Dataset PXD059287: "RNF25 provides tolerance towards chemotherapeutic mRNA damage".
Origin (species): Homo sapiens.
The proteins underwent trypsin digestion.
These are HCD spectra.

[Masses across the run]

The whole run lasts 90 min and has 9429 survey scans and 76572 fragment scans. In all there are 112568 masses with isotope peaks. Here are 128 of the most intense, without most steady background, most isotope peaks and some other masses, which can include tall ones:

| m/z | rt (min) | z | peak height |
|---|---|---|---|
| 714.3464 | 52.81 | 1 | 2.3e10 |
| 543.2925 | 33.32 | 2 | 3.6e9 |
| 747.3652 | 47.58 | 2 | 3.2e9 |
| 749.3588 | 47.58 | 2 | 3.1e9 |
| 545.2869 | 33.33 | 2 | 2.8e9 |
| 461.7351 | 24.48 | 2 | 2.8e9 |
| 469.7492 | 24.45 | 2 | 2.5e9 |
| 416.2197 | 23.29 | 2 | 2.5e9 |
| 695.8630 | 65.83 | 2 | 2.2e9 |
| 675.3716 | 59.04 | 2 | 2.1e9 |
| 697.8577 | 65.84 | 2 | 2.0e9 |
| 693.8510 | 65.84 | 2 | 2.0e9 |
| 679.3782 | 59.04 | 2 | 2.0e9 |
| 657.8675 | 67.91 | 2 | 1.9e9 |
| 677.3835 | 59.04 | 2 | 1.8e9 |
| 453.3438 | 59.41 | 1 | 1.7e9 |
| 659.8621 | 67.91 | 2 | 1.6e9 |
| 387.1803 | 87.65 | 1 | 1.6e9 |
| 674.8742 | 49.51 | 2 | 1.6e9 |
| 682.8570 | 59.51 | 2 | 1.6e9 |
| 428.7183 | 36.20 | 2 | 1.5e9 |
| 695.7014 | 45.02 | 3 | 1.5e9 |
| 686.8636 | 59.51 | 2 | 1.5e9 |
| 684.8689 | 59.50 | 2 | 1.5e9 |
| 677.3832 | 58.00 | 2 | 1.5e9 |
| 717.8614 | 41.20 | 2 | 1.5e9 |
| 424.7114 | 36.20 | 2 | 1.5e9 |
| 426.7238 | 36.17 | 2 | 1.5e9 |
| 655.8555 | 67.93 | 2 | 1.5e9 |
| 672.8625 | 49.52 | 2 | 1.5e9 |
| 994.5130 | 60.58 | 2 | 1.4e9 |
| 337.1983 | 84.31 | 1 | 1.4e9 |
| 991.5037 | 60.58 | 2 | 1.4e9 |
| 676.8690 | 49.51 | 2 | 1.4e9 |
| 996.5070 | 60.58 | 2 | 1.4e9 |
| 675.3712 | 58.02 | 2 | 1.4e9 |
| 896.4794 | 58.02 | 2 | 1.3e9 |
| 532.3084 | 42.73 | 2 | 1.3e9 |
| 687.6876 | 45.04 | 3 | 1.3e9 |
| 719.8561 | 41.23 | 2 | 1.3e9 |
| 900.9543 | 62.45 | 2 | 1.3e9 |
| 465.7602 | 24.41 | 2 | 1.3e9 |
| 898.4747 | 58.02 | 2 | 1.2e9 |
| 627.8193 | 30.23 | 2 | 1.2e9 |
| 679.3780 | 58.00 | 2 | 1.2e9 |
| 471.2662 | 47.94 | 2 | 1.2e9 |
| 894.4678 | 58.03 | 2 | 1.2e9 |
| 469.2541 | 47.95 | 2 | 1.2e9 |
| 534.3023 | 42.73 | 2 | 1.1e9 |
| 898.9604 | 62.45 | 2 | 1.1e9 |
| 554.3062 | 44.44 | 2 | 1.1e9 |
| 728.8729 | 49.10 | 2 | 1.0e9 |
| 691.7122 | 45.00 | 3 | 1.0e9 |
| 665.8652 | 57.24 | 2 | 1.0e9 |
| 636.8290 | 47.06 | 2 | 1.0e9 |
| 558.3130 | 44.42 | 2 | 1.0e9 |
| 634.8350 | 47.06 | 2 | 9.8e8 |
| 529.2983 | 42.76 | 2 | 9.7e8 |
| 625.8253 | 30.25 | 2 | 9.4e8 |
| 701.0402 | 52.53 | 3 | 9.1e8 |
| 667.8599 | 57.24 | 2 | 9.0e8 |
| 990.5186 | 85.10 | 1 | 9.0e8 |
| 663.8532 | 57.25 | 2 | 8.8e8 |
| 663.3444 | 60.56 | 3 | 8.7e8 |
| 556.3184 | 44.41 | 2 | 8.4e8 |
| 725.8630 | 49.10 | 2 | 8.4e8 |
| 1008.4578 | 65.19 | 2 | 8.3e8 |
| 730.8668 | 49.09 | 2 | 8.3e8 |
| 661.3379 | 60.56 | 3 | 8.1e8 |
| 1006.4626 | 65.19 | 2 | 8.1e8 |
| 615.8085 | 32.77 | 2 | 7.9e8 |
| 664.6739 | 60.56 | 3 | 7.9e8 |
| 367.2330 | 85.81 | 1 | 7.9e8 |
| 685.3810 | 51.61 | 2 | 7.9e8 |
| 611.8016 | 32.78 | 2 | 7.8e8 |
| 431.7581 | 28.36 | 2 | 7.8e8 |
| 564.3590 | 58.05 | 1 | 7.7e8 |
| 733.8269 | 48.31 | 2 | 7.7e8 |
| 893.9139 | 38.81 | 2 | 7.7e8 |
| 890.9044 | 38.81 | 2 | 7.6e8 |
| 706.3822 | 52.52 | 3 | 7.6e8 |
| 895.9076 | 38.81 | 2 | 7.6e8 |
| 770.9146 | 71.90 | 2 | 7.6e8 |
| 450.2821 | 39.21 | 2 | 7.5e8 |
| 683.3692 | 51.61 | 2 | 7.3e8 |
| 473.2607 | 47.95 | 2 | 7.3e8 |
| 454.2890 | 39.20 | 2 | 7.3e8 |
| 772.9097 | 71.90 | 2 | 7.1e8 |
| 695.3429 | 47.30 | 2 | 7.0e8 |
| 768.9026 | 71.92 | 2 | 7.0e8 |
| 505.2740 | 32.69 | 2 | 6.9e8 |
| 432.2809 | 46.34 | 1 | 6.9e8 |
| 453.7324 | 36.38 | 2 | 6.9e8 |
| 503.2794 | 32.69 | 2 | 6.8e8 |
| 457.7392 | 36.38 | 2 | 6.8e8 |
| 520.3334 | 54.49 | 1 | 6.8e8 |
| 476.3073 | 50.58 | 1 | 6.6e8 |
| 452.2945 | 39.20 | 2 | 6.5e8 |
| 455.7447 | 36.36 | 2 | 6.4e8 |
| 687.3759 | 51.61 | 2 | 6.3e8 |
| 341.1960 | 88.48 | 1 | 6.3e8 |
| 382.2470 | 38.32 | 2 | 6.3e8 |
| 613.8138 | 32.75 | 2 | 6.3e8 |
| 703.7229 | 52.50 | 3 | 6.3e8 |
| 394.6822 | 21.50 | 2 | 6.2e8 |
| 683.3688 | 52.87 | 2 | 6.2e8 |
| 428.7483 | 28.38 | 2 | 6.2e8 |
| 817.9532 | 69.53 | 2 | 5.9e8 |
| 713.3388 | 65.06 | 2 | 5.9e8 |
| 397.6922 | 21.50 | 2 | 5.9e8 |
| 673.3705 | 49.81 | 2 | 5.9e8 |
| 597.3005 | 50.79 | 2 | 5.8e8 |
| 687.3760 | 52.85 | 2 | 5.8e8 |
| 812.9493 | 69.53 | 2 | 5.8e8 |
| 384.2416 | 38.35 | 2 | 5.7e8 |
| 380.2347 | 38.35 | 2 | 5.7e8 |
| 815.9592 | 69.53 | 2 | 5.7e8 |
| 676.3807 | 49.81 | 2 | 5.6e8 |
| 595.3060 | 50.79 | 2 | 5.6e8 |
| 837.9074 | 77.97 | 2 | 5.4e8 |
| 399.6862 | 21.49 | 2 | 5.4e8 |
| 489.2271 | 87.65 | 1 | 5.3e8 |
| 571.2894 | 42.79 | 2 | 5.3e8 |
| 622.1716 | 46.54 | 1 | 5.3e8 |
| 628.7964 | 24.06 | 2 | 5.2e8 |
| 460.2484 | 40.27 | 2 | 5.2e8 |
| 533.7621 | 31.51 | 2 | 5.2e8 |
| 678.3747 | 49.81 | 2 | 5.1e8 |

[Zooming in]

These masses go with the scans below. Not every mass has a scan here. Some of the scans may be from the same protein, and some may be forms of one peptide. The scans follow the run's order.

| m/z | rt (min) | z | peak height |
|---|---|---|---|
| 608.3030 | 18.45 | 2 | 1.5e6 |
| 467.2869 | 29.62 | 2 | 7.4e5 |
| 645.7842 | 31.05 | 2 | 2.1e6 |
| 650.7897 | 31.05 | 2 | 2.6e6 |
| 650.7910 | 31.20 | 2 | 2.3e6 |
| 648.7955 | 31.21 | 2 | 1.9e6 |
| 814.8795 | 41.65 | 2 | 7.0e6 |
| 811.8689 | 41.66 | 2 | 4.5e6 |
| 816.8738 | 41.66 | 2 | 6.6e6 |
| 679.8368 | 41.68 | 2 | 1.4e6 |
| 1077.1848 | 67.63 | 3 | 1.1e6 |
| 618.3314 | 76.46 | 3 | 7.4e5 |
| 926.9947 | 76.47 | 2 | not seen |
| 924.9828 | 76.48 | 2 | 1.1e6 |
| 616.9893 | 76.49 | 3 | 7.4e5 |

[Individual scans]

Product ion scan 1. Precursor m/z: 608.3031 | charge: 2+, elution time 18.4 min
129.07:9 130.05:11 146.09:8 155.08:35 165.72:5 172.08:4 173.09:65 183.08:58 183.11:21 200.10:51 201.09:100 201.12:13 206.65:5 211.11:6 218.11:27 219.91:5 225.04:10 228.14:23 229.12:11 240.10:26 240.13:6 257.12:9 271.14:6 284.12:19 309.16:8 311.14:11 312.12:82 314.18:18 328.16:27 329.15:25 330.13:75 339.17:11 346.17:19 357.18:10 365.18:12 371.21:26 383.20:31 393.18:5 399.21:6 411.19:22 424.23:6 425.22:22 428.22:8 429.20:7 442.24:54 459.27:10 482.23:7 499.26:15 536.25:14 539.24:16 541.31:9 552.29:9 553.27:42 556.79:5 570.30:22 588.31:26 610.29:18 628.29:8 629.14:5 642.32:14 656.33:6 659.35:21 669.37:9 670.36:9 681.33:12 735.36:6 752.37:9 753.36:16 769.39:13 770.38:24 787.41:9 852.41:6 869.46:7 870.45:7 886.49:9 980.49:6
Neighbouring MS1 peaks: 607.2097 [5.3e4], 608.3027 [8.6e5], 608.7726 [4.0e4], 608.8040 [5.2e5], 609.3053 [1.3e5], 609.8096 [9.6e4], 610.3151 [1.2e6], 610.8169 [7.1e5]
Call: EAEVQAK(+114.04)QQA
Chance of being right: 99%
Source protein: Adapter SH3BGRL (SH3BGRL, O75368)
Assignments: [(201.09, "b2"), (312.12, "b3-H2O"), (330.13, "b3"), (173.09, "a2"), (183.08, "b2-H2O"), (442.24, "int QAK(+114.04)"), (200.10, "y2-H2O"), (218.11, "y2"), (328.16, "y3-H2O"), (371.21, "int K(+114.04)Q"), (588.31, "y4"), (329.15, "y3-NH3"), (770.38, "y6-NH3"), (228.14, "int VQ"), (570.30, "y4-H2O"), (411.19, "b4-H2O"), (659.35, "y5"), (346.17, "y3"), (610.29, "b6-H2O"), (314.18, "int AK(+114.04)"), (539.24, "b5-H2O"), (499.26, "y8-H2O²⁺"), (642.32, "y5-NH3"), (201.12, "int EV-CO"), (229.12, "int EV"), (339.17, "int EVQ-H2O"), (357.18, "int EVQ"), (257.12, "int QQ"), (541.31, "int VQAK(+114.04)"), (787.41, "y6"), (886.49, "y7"), (628.29, "b6"), (428.22, "int AEVQ"), (869.46, "y7-NH3"), (429.20, "b4"), (211.11, "int EV-H2O"), (980.49, "b8-H2O"), (852.41, "b7-H2O")]

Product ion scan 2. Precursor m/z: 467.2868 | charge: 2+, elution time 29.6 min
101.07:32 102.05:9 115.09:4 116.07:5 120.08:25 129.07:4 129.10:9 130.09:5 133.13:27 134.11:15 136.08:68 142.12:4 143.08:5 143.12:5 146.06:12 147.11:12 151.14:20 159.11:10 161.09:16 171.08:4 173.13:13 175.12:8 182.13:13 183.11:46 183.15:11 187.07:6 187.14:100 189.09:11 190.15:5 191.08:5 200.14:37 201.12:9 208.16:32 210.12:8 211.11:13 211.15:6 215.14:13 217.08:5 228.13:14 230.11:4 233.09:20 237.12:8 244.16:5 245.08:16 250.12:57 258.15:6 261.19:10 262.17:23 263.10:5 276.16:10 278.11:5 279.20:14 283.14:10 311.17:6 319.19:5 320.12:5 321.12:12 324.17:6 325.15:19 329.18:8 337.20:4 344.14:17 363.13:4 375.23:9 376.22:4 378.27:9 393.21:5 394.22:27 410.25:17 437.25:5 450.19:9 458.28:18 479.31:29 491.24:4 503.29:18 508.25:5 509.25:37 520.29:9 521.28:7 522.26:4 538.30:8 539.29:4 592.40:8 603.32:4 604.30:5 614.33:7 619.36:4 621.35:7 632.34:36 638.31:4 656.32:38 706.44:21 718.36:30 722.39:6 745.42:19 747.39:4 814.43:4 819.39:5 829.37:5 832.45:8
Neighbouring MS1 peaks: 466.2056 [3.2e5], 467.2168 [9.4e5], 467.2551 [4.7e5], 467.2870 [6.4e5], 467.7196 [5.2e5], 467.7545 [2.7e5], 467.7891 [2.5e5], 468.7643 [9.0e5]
Call: QVNITVQK(+4.03)
Chance of being right: 99%
Source protein: Very-long-chain (3R)-3-hydroxyacyl-CoA dehydratase 3 (HACD3, Q9P035)
Assignments: [(200.14, "a2"), (101.07, "a1"), (479.31, "y4"), (133.13, "y1-H2O"), (262.17, "y2-NH3"), (706.44, "y6"), (151.14, "y1"), (325.15, "b3-NH3"), (458.28, "p-H2O²⁺"), (134.11, "y1-NH3"), (228.13, "b2"), (279.20, "y2"), (211.11, "b2-NH3"), (261.19, "y2-H2O"), (378.27, "y3"), (592.40, "y5"), (538.30, "b5-H2O"), (210.12, "b2-H2O"), (329.18, "int NIT"), (311.17, "int NIT-H2O"), (324.17, "b3-H2O"), (437.25, "b4-H2O"), (539.29, "b5-NH3")]

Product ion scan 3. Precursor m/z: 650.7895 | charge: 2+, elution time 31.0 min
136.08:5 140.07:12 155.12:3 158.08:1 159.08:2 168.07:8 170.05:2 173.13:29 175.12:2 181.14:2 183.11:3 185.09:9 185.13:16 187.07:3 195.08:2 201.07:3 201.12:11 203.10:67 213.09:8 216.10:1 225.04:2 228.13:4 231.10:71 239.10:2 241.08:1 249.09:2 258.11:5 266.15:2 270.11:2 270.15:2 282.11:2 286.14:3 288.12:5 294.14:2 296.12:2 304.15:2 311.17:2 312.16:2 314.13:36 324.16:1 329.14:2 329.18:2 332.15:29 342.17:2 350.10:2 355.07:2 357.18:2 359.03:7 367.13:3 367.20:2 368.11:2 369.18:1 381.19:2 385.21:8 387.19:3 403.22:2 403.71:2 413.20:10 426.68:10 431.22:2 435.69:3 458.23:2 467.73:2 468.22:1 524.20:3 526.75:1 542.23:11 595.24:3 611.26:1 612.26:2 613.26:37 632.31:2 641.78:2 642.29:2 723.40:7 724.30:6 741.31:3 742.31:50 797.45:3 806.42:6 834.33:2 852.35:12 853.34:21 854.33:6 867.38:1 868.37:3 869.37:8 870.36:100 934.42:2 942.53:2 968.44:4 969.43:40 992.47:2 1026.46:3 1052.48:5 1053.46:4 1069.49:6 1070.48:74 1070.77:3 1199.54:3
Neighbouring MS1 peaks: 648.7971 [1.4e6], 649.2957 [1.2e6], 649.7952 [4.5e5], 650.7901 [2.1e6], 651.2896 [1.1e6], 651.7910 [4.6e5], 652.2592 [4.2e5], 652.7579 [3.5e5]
Call: TETVQEAC[+125.0477]ER[+10.0083]
Chance of being right: 90%
Source protein: DNA fragmentation factor subunit alpha (DFFA, O00273)
Assignments: [(870.36, "y6"), (1070.48, "y8"), (231.10, "b2"), (203.10, "a2"), (742.31, "y5"), (969.43, "y7"), (613.26, "y4"), (314.13, "b3-H2O"), (173.13, "int TV-CO"), (332.15, "b3"), (853.34, "y6-NH3"), (185.13, "y1"), (852.35, "y6-H2O"), (542.23, "y3"), (201.12, "int TV"), (413.20, "b4-H2O"), (426.68, "y6-H2O²⁺"), (213.09, "b2-H2O"), (724.30, "y5-H2O"), (258.11, "int QE"), (1053.46, "y8-NH3"), (228.13, "int VQ"), (435.69, "y6²⁺"), (1199.54, "y9"), (183.11, "int TV-H2O"), (329.18, "int TVQ"), (642.29, "p-H2O²⁺ M+1"), (403.22, "a4"), (357.18, "int VQE"), (431.22, "b4"), (304.15, "a3"), (641.78, "p-H2O²⁺"), (458.23, "int ETVQ"), (311.17, "int TVQ-H2O")]

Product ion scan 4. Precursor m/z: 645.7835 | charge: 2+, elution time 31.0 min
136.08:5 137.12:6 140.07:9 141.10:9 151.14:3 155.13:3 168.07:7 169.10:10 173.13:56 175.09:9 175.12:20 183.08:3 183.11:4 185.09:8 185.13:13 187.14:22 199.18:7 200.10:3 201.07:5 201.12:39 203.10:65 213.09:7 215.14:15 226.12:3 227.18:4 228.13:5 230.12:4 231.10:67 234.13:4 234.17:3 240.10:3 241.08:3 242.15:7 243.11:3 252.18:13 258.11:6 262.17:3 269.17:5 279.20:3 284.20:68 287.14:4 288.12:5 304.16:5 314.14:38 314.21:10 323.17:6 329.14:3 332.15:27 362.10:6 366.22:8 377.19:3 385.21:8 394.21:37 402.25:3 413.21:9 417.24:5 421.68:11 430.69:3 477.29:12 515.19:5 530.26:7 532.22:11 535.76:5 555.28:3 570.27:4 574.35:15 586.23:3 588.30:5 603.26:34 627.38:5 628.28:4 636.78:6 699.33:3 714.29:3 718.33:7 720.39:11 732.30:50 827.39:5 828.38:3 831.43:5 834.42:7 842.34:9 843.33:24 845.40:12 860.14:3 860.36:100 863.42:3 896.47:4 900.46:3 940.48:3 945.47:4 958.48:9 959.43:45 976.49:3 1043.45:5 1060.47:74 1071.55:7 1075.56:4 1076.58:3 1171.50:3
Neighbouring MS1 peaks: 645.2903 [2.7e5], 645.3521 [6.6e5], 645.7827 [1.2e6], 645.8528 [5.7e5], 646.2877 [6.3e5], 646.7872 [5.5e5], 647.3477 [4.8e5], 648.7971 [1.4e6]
Against scan 3, this peptide measures about 10.01 Da lighter. Recurring here: scan 3's b2 and b3. Moved by the same mass: scan 3's y1 to 175.12, y3 to 532.22, y4 to 603.26, y5 to 732.30, y6 to 860.36.
Call: TETVQEAC[+125.0477]ER
Chance of being right: 90%
Source protein: DNA fragmentation factor subunit alpha (DFFA, O00273)
Assignments: [(860.36, "y6"), (1060.47, "y8"), (231.10, "b2"), (203.10, "a2"), (173.13, "int TV-CO"), (732.30, "y5"), (959.43, "y7"), (201.12, "int TV"), (314.14, "b3-H2O"), (603.26, "y4"), (332.15, "b3"), (843.33, "y6-NH3"), (175.12, "y1"), (421.68, "y6-H2O²⁺"), (532.22, "y3"), (842.34, "y6-H2O"), (413.21, "b4-H2O"), (213.09, "b2-H2O"), (258.11, "int QE"), (636.78, "p-H2O²⁺"), (1043.45, "y8-NH3"), (228.13, "int VQ"), (304.16, "y2"), (515.19, "y3-NH3"), (183.11, "int TV-H2O"), (287.14, "y2-NH3"), (1171.50, "y9-H2O"), (240.10, "int QE-H2O"), (430.69, "y6²⁺"), (714.29, "y5-H2O"), (586.23, "y4-NH3")]

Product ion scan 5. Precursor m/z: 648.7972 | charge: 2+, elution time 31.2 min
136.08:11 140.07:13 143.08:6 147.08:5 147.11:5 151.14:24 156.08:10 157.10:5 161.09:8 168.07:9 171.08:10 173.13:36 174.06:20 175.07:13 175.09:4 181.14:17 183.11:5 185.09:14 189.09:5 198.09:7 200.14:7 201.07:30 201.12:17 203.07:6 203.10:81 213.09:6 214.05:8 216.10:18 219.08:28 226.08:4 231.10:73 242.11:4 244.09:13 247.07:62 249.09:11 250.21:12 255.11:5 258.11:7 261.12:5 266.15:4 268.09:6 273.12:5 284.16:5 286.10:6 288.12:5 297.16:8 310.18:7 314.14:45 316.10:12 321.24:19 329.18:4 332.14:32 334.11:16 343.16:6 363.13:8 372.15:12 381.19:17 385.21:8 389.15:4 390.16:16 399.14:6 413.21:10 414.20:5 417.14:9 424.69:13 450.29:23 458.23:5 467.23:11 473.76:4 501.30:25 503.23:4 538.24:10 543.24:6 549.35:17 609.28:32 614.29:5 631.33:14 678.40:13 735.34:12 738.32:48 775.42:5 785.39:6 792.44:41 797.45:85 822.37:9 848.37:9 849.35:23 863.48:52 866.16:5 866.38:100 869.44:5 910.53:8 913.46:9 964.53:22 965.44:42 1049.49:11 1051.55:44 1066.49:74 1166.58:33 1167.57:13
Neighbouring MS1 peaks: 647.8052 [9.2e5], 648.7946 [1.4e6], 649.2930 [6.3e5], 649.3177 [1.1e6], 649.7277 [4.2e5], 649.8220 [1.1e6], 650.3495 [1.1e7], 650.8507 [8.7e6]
Compared with scan 4, this peptide measures about 6.03 Da heavier. Recurring here: that scan's b2 and b3. Shifted by that mass: scan 4's y2 to 310.18, y3 to 538.24, y4 to 609.28, y5 to 738.32, y6 to 866.38.
Call: TETVQEAC[+125.0477]ER[+6.0201]
Chance of being right: 90%
Source protein: DNA fragmentation factor subunit alpha (DFFA, O00273)
Assignments: [(866.38, "y6"), (203.10, "a2"), (1066.49, "y8"), (231.10, "b2"), (738.32, "y5"), (314.14, "b3-H2O"), (965.44, "y7"), (609.28, "y4"), (332.14, "b3"), (849.35, "y6-NH3"), (181.14, "y1"), (424.69, "y6-H2O²⁺"), (538.24, "y3"), (413.21, "b4-H2O"), (848.37, "y6-H2O"), (310.18, "y2"), (213.09, "b2-H2O"), (458.23, "int ETVQ"), (329.18, "int TVQ")]

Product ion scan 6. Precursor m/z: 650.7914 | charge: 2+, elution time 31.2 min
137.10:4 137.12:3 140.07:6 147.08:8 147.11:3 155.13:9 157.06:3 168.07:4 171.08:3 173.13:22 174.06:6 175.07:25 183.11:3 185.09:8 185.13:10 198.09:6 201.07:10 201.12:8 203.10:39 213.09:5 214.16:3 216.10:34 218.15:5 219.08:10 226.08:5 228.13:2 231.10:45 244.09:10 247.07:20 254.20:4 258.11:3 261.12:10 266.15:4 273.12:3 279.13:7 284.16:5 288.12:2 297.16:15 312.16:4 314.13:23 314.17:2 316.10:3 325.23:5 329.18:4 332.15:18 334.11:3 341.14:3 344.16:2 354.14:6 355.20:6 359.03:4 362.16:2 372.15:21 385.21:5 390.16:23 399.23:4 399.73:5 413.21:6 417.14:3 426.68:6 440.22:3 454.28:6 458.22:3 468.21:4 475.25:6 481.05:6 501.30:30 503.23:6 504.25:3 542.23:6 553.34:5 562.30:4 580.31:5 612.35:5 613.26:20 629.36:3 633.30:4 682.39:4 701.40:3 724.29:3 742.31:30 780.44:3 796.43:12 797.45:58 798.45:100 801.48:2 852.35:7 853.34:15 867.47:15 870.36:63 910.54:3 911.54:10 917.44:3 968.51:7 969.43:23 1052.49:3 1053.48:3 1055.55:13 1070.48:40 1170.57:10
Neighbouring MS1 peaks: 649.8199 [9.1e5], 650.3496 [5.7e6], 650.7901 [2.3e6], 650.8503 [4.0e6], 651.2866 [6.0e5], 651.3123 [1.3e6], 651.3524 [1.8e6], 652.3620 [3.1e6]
Same precursor as scan 3 and at about the same time. Recurring here: scan 3's b3, y1, y3, y4, y5, y6, y7 and y8.
Call: TETVQEAC[+125.0477]ER[+10.0083]
Chance of being right: 90%
Source protein: DNA fragmentation factor subunit alpha (DFFA, O00273)
Assignments: [(870.36, "y6"), (231.10, "b2"), (1070.48, "y8"), (203.10, "a2"), (742.31, "y5"), (969.43, "y7"), (314.13, "b3-H2O"), (613.26, "y4"), (332.15, "b3"), (853.34, "y6-NH3"), (185.13, "y1"), (852.35, "y6-H2O"), (542.23, "y3"), (413.21, "b4-H2O"), (426.68, "y6-H2O²⁺"), (213.09, "b2-H2O"), (329.18, "int TVQ"), (458.22, "int ETVQ"), (724.29, "y5-H2O"), (314.17, "y2")]

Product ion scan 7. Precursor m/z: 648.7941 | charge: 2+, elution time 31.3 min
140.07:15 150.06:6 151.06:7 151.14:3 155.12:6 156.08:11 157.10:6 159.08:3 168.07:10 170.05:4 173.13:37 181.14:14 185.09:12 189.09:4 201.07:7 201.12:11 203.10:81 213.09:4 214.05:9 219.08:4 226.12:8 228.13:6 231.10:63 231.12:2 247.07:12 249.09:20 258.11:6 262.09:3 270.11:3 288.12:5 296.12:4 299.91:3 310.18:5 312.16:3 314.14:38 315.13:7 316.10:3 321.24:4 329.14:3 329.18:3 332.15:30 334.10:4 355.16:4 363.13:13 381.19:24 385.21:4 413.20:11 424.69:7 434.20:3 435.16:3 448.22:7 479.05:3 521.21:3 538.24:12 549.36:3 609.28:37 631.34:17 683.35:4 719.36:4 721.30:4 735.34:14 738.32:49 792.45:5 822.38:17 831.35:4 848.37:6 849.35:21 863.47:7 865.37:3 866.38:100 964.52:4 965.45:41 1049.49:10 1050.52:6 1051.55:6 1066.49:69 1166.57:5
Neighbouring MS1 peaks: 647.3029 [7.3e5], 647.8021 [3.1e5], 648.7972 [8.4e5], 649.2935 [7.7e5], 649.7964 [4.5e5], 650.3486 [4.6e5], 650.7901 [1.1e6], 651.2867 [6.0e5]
Same precursor as scan 5 and at about the same time. Shared peaks include scan 5's y1, y2, y3, y4, y5, y6, y7 and y8.
Call: TETVQEAC[+125.0477]ER[+6.0201]
Chance of being right: 90%
Source protein: DNA fragmentation factor subunit alpha (DFFA, O00273)
Assignments: [(866.38, "y6"), (203.10, "a2"), (1066.49, "y8"), (231.10, "b2"), (738.32, "y5"), (965.45, "y7"), (314.14, "b3-H2O"), (609.28, "y4"), (173.13, "int TV-CO"), (332.15, "b3"), (849.35, "y6-NH3"), (181.14, "y1"), (538.24, "y3"), (201.12, "int TV"), (413.20, "b4-H2O"), (424.69, "y6-H2O²⁺"), (848.37, "y6-H2O"), (258.11, "int QE"), (228.13, "int VQ"), (310.18, "y2"), (213.09, "b2-H2O"), (721.30, "y5-NH3"), (329.18, "int TVQ"), (521.21, "y3-NH3")]

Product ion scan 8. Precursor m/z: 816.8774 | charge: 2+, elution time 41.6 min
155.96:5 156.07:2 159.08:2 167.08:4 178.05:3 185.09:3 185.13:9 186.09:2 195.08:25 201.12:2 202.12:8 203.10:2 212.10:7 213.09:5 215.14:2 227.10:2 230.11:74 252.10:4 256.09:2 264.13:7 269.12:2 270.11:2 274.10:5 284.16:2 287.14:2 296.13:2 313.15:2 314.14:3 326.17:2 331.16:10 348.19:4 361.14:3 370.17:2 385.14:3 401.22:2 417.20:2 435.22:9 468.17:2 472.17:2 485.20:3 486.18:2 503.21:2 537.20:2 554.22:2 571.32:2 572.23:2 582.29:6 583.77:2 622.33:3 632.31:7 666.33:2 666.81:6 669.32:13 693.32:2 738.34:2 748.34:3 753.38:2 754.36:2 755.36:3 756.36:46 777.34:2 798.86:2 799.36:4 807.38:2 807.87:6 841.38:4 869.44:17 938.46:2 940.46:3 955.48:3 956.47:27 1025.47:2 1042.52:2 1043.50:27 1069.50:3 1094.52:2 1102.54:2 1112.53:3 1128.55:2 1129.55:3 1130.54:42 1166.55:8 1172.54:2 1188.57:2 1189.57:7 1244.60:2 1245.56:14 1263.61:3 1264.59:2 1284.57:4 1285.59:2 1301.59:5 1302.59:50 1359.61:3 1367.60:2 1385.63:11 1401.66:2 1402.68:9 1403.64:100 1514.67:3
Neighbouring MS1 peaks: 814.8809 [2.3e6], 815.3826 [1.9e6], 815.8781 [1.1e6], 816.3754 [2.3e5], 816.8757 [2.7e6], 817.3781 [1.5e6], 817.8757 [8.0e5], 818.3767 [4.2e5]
Call: TQTGDSSSISSFSYR(+10.01)
Chance of being right: 99%
Source protein: GRIP1-associated protein 1 (GRIPAP1, Q4V328)
Assignments: [(1403.64, "y13"), (230.11, "b2"), (1302.59, "y12"), (756.36, "y6"), (1130.54, "y10"), (956.47, "y8"), (1043.50, "y9"), (869.44, "y7"), (1245.56, "y11"), (669.32, "y5"), (1385.63, "y13-H2O"), (331.16, "b3"), (435.22, "y3"), (185.13, "y1"), (202.12, "a2"), (212.10, "b2-H2O"), (807.87, "p-H2O²⁺"), (582.29, "y4"), (213.09, "b2-NH3"), (274.10, "int TGD"), (1284.57, "y12-H2O"), (348.19, "y2"), (314.14, "b3-NH3"), (485.20, "b5-H2O"), (361.14, "int TGDS"), (1112.53, "y10-H2O"), (1514.67, "y14-NH3"), (572.23, "b6-H2O"), (159.08, "int TG"), (313.15, "b3-H2O"), (287.14, "int QTG"), (738.34, "y6-H2O"), (503.21, "b5"), (486.18, "b5-NH3"), (269.12, "int QTG-H2O"), (370.17, "b4-H2O"), (938.46, "y8-H2O"), (256.09, "int TGD-H2O"), (201.12, "int SI"), (693.32, "y13-H2O²⁺")]

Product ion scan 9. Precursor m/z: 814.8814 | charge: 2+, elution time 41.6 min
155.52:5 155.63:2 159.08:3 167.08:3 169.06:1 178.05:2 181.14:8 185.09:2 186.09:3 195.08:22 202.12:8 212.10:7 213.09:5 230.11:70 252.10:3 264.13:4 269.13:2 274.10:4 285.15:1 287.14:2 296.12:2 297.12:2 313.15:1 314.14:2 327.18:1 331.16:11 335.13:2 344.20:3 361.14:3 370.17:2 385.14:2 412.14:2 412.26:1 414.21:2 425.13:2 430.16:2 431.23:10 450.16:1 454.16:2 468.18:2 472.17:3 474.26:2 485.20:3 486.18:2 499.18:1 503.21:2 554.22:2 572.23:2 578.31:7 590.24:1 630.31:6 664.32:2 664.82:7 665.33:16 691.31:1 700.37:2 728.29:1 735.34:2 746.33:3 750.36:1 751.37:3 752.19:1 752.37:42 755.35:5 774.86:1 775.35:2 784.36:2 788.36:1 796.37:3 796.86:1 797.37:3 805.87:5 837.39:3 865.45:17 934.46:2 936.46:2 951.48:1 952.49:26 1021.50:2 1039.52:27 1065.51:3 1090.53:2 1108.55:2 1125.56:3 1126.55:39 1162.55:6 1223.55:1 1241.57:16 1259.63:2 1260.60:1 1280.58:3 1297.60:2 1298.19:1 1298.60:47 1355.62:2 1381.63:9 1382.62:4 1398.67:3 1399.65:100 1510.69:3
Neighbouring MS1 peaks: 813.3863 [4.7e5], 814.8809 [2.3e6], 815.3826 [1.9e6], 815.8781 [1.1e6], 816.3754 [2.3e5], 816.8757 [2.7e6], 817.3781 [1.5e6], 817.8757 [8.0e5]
Relative to scan 8, this peptide measures about 3.99 Da lighter. Recurring here: that scan's b2, b3 and b5. Moved by the same mass: scan 8's y1 to 181.14, y2 to 344.20, y3 to 431.23, y4 to 578.31, y5 to 665.33.
Call: TQTGDSSSISSFSYR(+6.02)
Chance of being right: 99%
Source protein: GRIP1-associated protein 1 (GRIPAP1, Q4V328)
Assignments: [(1399.65, "y13"), (230.11, "b2"), (1298.60, "y12"), (752.37, "y6"), (1126.55, "y10"), (1039.52, "y9"), (952.49, "y8"), (865.45, "y7"), (1241.57, "y11"), (665.33, "y5"), (331.16, "b3"), (431.23, "y3"), (1381.63, "y13-H2O"), (202.12, "a2"), (181.14, "y1"), (578.31, "y4"), (212.10, "b2-H2O"), (755.35, "y14-H2O²⁺"), (213.09, "b2-NH3"), (805.87, "p-H2O²⁺"), (274.10, "int TGD"), (1382.62, "y13-NH3"), (344.20, "y2"), (485.20, "b5-H2O"), (159.08, "int TG"), (1280.58, "y12-H2O"), (361.14, "int TGDS"), (1510.69, "y14-NH3"), (503.21, "b5"), (314.14, "b3-NH3"), (1021.50, "y9-H2O"), (735.34, "y6-NH3"), (287.14, "int QTG"), (269.13, "int QTG-H2O"), (572.23, "b6-H2O"), (414.21, "y3-NH3"), (370.17, "b4-H2O"), (486.18, "b5-NH3"), (313.15, "b3-H2O"), (590.24, "b6"), (327.18, "y2-NH3")]

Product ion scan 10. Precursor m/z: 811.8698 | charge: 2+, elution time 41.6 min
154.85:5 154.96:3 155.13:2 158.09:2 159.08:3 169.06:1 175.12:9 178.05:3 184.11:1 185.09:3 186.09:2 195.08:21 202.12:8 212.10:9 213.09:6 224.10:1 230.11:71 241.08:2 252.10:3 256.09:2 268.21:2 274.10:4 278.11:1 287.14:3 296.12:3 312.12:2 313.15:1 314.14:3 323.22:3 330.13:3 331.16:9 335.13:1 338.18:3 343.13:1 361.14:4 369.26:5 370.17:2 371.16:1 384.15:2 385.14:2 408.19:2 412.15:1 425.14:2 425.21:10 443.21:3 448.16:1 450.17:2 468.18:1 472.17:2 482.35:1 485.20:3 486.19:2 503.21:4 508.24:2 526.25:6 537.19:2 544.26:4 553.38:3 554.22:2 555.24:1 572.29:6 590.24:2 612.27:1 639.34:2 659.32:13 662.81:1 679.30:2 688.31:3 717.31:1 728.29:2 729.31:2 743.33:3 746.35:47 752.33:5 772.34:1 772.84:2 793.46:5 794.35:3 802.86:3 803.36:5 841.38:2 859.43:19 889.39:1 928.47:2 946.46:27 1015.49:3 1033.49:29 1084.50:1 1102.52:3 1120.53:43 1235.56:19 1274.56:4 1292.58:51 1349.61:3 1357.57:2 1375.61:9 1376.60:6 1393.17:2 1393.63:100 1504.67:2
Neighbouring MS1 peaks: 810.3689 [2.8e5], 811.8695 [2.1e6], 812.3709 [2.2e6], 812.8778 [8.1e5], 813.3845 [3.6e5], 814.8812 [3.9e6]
Against scan 9, the neutral mass is about 6.02 Da lighter. Shared peaks include scan 9's b2, b3, b5 and b6. Moved by the same mass: that scan's y1 to 175.12, y2 to 338.18, y3 to 425.21, y5 to 659.32, y6 to 746.35.
Call: TQTGDSSSISSFSYR
Chance of being right: 99%
Source protein: GRIP1-associated protein 1 (GRIPAP1, Q4V328)
Assignments: [(1393.63, "y13"), (230.11, "b2"), (1292.58, "y12"), (746.35, "y6"), (1120.53, "y10"), (1033.49, "y9"), (946.46, "y8"), (1235.56, "y11"), (859.43, "y7"), (659.32, "y5"), (425.21, "y3"), (331.16, "b3"), (175.12, "y1"), (212.10, "b2-H2O"), (1375.61, "y13-H2O"), (202.12, "a2"), (1376.60, "y13-NH3"), (213.09, "b2-NH3"), (803.36, "p-NH3²⁺"), (274.10, "int TGD"), (1274.56, "y12-H2O"), (503.21, "b5"), (361.14, "int TGDS"), (802.86, "p-H2O²⁺"), (338.18, "y2"), (287.14, "int QTG"), (159.08, "int TG"), (314.14, "b3-NH3"), (485.20, "b5-H2O"), (1102.52, "y10-H2O"), (1015.49, "y9-H2O"), (688.31, "y13-H2O²⁺"), (408.19, "y3-NH3"), (370.17, "b4-H2O"), (256.09, "int TGD-H2O"), (158.09, "y1-NH3"), (590.24, "b6"), (508.24, "y9-H2O²⁺"), (313.15, "b3-H2O"), (371.16, "b4-NH3")]

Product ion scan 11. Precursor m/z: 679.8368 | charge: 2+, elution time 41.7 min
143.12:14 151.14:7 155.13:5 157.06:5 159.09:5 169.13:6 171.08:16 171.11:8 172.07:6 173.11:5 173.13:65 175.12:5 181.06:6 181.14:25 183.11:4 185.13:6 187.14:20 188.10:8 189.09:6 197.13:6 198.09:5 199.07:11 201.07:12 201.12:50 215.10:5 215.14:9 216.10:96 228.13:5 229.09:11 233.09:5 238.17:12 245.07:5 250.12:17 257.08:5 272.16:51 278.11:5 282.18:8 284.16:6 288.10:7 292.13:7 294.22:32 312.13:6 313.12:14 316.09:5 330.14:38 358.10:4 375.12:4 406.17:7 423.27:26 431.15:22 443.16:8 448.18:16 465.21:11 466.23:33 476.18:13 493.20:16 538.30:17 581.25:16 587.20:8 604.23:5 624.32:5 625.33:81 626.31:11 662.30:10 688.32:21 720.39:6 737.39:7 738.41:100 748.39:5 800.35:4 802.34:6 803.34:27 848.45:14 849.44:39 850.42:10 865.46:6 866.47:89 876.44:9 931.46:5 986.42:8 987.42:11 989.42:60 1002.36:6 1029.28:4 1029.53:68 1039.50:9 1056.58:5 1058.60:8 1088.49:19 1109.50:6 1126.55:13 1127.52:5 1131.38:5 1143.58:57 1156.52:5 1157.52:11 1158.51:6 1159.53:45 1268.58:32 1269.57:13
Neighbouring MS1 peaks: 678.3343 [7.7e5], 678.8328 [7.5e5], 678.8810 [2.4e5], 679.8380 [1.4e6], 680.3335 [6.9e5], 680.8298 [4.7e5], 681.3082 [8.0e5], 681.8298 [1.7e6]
Call: TNNYQLSDELR(+6.02)
Chance of being right: 99%
Source protein: GRIP1-associated protein 1 (GRIPAP1, Q4V328)
Assignments: [(738.41, "y6"), (216.10, "b2"), (866.47, "y7"), (625.33, "y5"), (1029.53, "y8"), (173.13, "int LS-CO"), (1143.58, "y9"), (201.12, "int LS"), (849.44, "y7-NH3"), (330.14, "b3"), (294.22, "y2"), (423.27, "y3"), (181.14, "y1"), (538.30, "y4"), (250.12, "int NY-CO"), (493.20, "b4"), (848.45, "y7-H2O"), (313.12, "b3-NH3"), (1126.55, "y9-NH3"), (476.18, "b4-NH3"), (199.07, "b2-NH3"), (229.09, "int NN"), (188.10, "a2"), (292.13, "int YQ"), (312.13, "b3-H2O"), (278.11, "int NY"), (245.07, "int DE"), (198.09, "b2-H2O"), (183.11, "int LS-H2O")]

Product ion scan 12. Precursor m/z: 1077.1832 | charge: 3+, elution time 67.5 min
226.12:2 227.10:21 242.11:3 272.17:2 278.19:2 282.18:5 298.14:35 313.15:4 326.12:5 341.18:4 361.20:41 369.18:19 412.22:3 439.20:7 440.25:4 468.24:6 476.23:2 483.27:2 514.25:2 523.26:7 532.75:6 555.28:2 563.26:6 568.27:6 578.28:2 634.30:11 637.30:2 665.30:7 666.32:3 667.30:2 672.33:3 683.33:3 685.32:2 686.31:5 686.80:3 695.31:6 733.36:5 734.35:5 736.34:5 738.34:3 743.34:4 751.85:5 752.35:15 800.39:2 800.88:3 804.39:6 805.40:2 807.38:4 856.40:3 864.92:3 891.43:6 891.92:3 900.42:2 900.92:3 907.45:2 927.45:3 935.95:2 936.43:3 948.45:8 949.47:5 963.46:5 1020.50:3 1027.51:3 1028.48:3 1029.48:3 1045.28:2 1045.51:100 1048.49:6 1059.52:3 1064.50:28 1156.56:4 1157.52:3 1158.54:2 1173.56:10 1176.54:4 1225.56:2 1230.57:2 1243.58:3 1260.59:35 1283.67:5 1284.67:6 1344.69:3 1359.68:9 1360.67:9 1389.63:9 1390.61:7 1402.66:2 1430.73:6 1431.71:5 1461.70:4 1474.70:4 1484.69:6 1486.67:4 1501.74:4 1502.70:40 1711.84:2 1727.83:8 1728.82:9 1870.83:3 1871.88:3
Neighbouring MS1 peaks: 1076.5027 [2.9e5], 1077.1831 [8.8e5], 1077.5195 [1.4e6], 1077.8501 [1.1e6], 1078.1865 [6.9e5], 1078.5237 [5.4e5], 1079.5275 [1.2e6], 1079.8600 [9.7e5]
Call: TPQPGSPSPNTPC[+125.0477]LPEAAVSQPGSAVASDWR
Chance of being right: 90%
Source protein: Telomere length regulation protein TEL2 homolog (TELO2, Q9Y4R8)
Assignments: [(1045.51, "y10"), (361.20, "y2"), (1502.70, "b14"), (298.14, "int PEA"), (1260.59, "y12"), (1064.50, "b11"), (227.10, "int PE"), (369.18, "int SPSP"), (752.35, "b8"), (634.30, "y5"), (1173.56, "y11"), (1389.63, "b13"), (1360.67, "y13 M+1"), (1728.82, "b16"), (1359.68, "y13"), (948.45, "y9"), (1727.83, "y17"), (523.26, "y10²⁺"), (665.30, "int PC[+125.0477]LPE"), (439.20, "int PC[+125.0477]L"), (1430.73, "y14"), (563.26, "y4"), (891.43, "y8"), (1484.69, "b14-H2O"), (804.39, "y7"), (468.24, "int PEAAV"), (568.27, "b6"), (736.34, "int PC[+125.0477]LPEA"), (963.46, "b10"), (326.12, "int PC[+125.0477]"), (733.36, "y6"), (734.35, "b8-H2O"), (1474.70, "a14"), (807.38, "y16-NH3²⁺"), (1156.56, "y11-NH3"), (313.15, "int PNT"), (1501.74, "y15"), (1027.51, "y10-H2O"), (1243.58, "y12-NH3"), (1028.48, "y10-NH3"), (242.11, "int PGS"), (1870.83, "b18"), (1230.57, "y23-H2O²⁺"), (476.23, "y3"), (555.28, "int PEAAVS"), (578.28, "y11-H2O²⁺"), (226.12, "int PQ"), (514.25, "y10-H2O²⁺")]

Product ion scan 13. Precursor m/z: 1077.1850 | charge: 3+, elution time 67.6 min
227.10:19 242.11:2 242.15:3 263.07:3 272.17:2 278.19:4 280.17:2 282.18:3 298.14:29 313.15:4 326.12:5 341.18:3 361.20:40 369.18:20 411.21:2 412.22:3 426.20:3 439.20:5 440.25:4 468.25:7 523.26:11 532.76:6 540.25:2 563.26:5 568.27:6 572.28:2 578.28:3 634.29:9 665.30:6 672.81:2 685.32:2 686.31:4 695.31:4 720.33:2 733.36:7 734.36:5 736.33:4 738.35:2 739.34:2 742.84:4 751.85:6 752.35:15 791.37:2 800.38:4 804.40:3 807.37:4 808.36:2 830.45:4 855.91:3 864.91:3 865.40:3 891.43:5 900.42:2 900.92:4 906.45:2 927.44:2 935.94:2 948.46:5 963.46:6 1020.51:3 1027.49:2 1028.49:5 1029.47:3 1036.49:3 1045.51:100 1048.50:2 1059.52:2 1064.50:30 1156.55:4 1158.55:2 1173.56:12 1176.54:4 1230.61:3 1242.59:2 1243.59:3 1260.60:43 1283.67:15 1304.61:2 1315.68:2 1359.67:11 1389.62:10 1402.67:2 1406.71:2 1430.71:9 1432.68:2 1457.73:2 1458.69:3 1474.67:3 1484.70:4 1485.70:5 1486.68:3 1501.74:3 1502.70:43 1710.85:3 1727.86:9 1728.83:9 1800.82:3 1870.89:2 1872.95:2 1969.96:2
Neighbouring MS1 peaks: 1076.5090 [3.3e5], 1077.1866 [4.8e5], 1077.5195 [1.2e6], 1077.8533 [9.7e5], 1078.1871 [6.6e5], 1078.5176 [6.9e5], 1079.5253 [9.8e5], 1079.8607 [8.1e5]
Same precursor as scan 12 and at about the same time. Shared peaks include scan 12's y10, y10²⁺, y11, y12, y13, y14, y15 and y17.
Call: TPQPGSPSPNTPC[+125.0477]LPEAAVSQPGSAVASDWR
Chance of being right: 85%
Source protein: Telomere length regulation protein TEL2 homolog (TELO2, Q9Y4R8)
Assignments: [(1045.51, "y10"), (1502.70, "b14"), (1260.60, "y12"), (361.20, "y2"), (1064.50, "b11"), (298.14, "int PEA"), (369.18, "int SPSP"), (227.10, "int PE"), (752.35, "b8"), (1173.56, "y11"), (523.26, "y10²⁺"), (1359.67, "y13"), (1389.62, "b13"), (1727.86, "y17"), (634.29, "y5"), (1430.71, "y14"), (733.36, "y6"), (468.25, "int PEAAV"), (963.46, "b10"), (665.30, "int PC[+125.0477]LPE"), (568.27, "b6"), (948.46, "y9"), (891.43, "y8"), (1028.49, "y10-NH3"), (439.20, "int PC[+125.0477]L"), (326.12, "int PC[+125.0477]"), (1485.70, "b14-H2O M+1"), (563.26, "y4"), (734.36, "b8-H2O"), (807.37, "y16-NH3²⁺"), (1156.55, "y11-NH3"), (1484.70, "b14-H2O"), (313.15, "int PNT"), (736.33, "int PC[+125.0477]LPEA"), (855.91, "y17-NH3²⁺"), (1243.59, "y12-NH3"), (578.28, "y11-H2O²⁺"), (804.40, "y7"), (412.22, "int VSQP"), (1501.74, "y15"), (242.15, "int AAV"), (426.20, "int PGSPS"), (1027.49, "y10-H2O"), (1242.59, "y12-H2O"), (540.25, "int TPC[+125.0477]L"), (1969.96, "b19"), (242.11, "int PGS"), (1870.89, "b18")]

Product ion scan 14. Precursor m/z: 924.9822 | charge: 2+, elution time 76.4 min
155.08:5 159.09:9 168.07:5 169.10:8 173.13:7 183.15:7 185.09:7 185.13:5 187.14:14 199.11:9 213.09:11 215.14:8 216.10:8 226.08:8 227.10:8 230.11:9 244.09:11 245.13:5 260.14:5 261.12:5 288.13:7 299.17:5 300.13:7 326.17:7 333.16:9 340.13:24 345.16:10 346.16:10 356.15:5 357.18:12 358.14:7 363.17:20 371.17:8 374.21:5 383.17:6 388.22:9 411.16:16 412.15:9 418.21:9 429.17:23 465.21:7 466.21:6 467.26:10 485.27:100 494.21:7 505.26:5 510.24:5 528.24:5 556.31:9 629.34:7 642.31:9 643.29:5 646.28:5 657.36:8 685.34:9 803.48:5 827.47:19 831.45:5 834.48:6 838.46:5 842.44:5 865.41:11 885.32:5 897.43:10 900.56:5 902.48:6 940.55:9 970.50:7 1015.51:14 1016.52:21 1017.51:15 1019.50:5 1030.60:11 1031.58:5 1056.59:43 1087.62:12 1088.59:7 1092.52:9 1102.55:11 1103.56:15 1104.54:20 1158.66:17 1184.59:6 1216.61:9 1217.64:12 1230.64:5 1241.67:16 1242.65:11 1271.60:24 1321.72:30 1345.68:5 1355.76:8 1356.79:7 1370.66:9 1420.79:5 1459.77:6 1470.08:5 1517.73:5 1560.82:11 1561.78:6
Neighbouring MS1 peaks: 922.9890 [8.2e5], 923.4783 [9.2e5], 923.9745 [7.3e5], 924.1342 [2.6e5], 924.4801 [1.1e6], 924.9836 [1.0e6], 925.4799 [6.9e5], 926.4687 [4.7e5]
Call: ENNAVYAFLGLTAPPGSK
Chance of being right: 99%
Source protein: Adapter SH3BGRL (SH3BGRL, O75368)
Assignments: [(485.27, "y5"), (1321.72, "y13"), (340.13, "b3-H2O"), (429.17, "b4"), (827.47, "y9"), (1158.66, "y12"), (411.16, "b4-H2O"), (1087.62, "y11"), (244.09, "b2"), (467.26, "y5-H2O"), (940.55, "y10"), (556.31, "y6"), (388.22, "y4"), (657.36, "y7"), (216.10, "a2"), (226.08, "b2-H2O"), (300.13, "int NNA"), (358.14, "b3"), (1420.79, "y14"), (528.24, "b5"), (510.24, "b5-H2O")]

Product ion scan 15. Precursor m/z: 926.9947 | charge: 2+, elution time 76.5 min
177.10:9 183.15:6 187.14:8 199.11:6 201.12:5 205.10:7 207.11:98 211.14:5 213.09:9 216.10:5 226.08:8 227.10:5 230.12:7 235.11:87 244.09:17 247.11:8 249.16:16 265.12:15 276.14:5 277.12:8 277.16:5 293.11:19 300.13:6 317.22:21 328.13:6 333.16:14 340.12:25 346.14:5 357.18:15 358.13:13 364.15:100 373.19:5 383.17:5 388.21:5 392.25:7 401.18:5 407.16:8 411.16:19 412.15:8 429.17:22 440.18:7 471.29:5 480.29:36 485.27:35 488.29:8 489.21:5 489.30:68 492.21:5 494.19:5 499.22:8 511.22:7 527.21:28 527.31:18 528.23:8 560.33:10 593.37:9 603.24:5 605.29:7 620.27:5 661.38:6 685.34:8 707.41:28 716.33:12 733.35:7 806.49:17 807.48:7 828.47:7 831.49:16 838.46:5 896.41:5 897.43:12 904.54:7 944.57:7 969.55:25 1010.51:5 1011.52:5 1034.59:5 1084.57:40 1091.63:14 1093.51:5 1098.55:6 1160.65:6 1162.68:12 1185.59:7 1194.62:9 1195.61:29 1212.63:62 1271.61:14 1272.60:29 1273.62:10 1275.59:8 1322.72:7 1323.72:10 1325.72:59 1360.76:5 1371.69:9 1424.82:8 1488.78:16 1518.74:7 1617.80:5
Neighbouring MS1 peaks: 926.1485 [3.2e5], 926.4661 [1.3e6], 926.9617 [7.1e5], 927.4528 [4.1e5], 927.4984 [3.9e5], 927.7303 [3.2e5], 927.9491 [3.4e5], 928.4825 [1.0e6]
Relative to scan 14, the neutral mass is about 4.02 Da heavier. Shared peaks include that scan's b2, b3, b4 and b5. Shifted by that mass: scan 14's y4 to 392.25, y5 to 489.30, y6 to 560.33, y7 to 661.38, y9 to 831.49.
Call: ENNAVYAFLGLTAPPGSK(+4.03)
Chance of being right: 99%
Source protein: Adapter SH3BGRL (SH3BGRL, O75368)
Assignments: [(489.30, "y5"), (1325.72, "y13"), (340.12, "b3-H2O"), (429.17, "b4"), (411.16, "b4-H2O"), (244.09, "b2"), (831.49, "y9"), (1091.63, "y11"), (358.13, "b3"), (1162.68, "y12"), (560.33, "y6"), (528.23, "b5"), (412.15, "b4-NH3"), (226.08, "b2-H2O"), (1424.82, "y14"), (392.25, "y4"), (944.57, "y10"), (511.22, "b5-NH3"), (300.13, "int NNA"), (661.38, "y7"), (471.29, "y5-H2O"), (216.10, "a2"), (401.18, "a4")]

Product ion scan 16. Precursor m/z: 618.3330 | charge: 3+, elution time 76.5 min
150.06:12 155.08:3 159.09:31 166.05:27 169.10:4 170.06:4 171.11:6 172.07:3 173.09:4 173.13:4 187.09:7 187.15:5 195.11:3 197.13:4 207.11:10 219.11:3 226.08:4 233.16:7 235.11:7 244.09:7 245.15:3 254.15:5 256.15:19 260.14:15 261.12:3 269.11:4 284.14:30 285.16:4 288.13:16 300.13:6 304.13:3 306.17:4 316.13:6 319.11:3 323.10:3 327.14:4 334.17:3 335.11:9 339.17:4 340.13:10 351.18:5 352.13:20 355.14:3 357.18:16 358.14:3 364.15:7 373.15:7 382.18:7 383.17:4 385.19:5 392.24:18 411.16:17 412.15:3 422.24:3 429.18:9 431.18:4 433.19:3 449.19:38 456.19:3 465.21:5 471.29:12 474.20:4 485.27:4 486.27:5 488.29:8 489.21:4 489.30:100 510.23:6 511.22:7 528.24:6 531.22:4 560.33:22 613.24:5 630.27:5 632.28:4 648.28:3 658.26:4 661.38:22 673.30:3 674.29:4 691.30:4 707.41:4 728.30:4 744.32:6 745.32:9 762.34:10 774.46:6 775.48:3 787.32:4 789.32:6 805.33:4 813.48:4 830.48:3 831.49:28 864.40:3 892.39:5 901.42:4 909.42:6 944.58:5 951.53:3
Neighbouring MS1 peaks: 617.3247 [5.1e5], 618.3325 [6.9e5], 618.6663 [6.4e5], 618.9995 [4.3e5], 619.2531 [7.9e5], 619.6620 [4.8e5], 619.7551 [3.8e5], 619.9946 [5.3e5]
Same neutral mass as scan 15, at another charge and at about the same time. Shared peaks include scan 15's b4, b5, y4, y5, y6, y7, y9 and y10.
Call: ENNAVYAFLGLTAPPGSK(+4.03)
Chance of being right: 99%
Source protein: Adapter SH3BGRL (SH3BGRL, O75368)
Assignments: [(489.30, "y5"), (831.49, "y9"), (661.38, "y7"), (560.33, "y6"), (392.24, "y4"), (411.16, "b4-H2O"), (471.29, "y5-H2O"), (762.34, "b7"), (340.13, "b3-H2O"), (207.11, "int YA-CO"), (745.32, "b7-NH3"), (429.18, "b4"), (244.09, "b2"), (382.18, "int YAF"), (511.22, "b5-NH3"), (235.11, "int YA"), (171.11, "int AV"), (774.46, "y8"), (909.42, "b8"), (528.24, "b5"), (510.23, "b5-H2O"), (300.13, "int NNA"), (744.32, "b7-H2O"), (892.39, "b8-NH3"), (944.58, "y10"), (226.08, "b2-H2O"), (691.30, "b6"), (813.48, "y9-H2O"), (173.09, "int TA"), (169.10, "int AP"), (674.29, "b6-NH3"), (285.16, "int NAV"), (339.17, "int PPGS"), (412.15, "b4-NH3"), (195.11, "int PP"), (155.08, "int PG"), (219.11, "int AF"), (673.30, "b6-H2O"), (334.17, "int AVY"), (245.15, "y5²⁺"), (358.14, "b3")]

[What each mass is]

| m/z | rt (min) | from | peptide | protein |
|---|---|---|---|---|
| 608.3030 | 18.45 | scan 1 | EAEVQAK(+114.04)QQA | SH3BGRL |
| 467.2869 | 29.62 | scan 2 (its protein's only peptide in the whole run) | QVNITVQK(+4.03) | HACD3 (rests on one peptide) |
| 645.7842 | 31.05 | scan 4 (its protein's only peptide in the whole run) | TETVQEAC[+125.0477]ER | DFFA (rests on one peptide) |
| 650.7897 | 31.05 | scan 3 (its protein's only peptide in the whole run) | TETVQEAC[+125.0477]ER[+10.0083] | DFFA (rests on one peptide) |
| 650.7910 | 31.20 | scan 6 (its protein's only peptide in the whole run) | TETVQEAC[+125.0477]ER[+10.0083] | DFFA (rests on one peptide) |
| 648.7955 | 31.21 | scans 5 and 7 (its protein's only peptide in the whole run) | TETVQEAC[+125.0477]ER[+6.0201] | DFFA (rests on one peptide) |
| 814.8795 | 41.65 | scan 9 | TQTGDSSSISSFSYR(+6.02) | GRIPAP1 |
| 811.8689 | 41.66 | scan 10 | TQTGDSSSISSFSYR | GRIPAP1 |
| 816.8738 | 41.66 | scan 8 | TQTGDSSSISSFSYR(+10.01) | GRIPAP1 |
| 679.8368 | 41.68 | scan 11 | TNNYQLSDELR(+6.02) | GRIPAP1 |
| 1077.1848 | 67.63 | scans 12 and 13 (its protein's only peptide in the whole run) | TPQPGSPSPNTPC[+125.0477]LPEAAVSQPGSAVASDWR | TELO2 (rests on one peptide) |
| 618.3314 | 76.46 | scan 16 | ENNAVYAFLGLTAPPGSK(+4.03) | SH3BGRL |
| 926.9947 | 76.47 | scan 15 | ENNAVYAFLGLTAPPGSK(+4.03) | SH3BGRL |
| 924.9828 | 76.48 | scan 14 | ENNAVYAFLGLTAPPGSK | SH3BGRL |
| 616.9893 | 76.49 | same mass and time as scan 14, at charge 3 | ENNAVYAFLGLTAPPGSK | SH3BGRL |

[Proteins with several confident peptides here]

- Scans 1, 14, 15 and 16: 2 peptides of Adapter SH3BGRL (SH3BGRL, O75368). These scans cover residues 87-114 of its 114 residues.
- Scans 8, 9, 10 and 11: 2 peptides of GRIP1-associated protein 1 (GRIPAP1, Q4V328). These scans cover residues 22-32 and 659-673 of its 841 residues.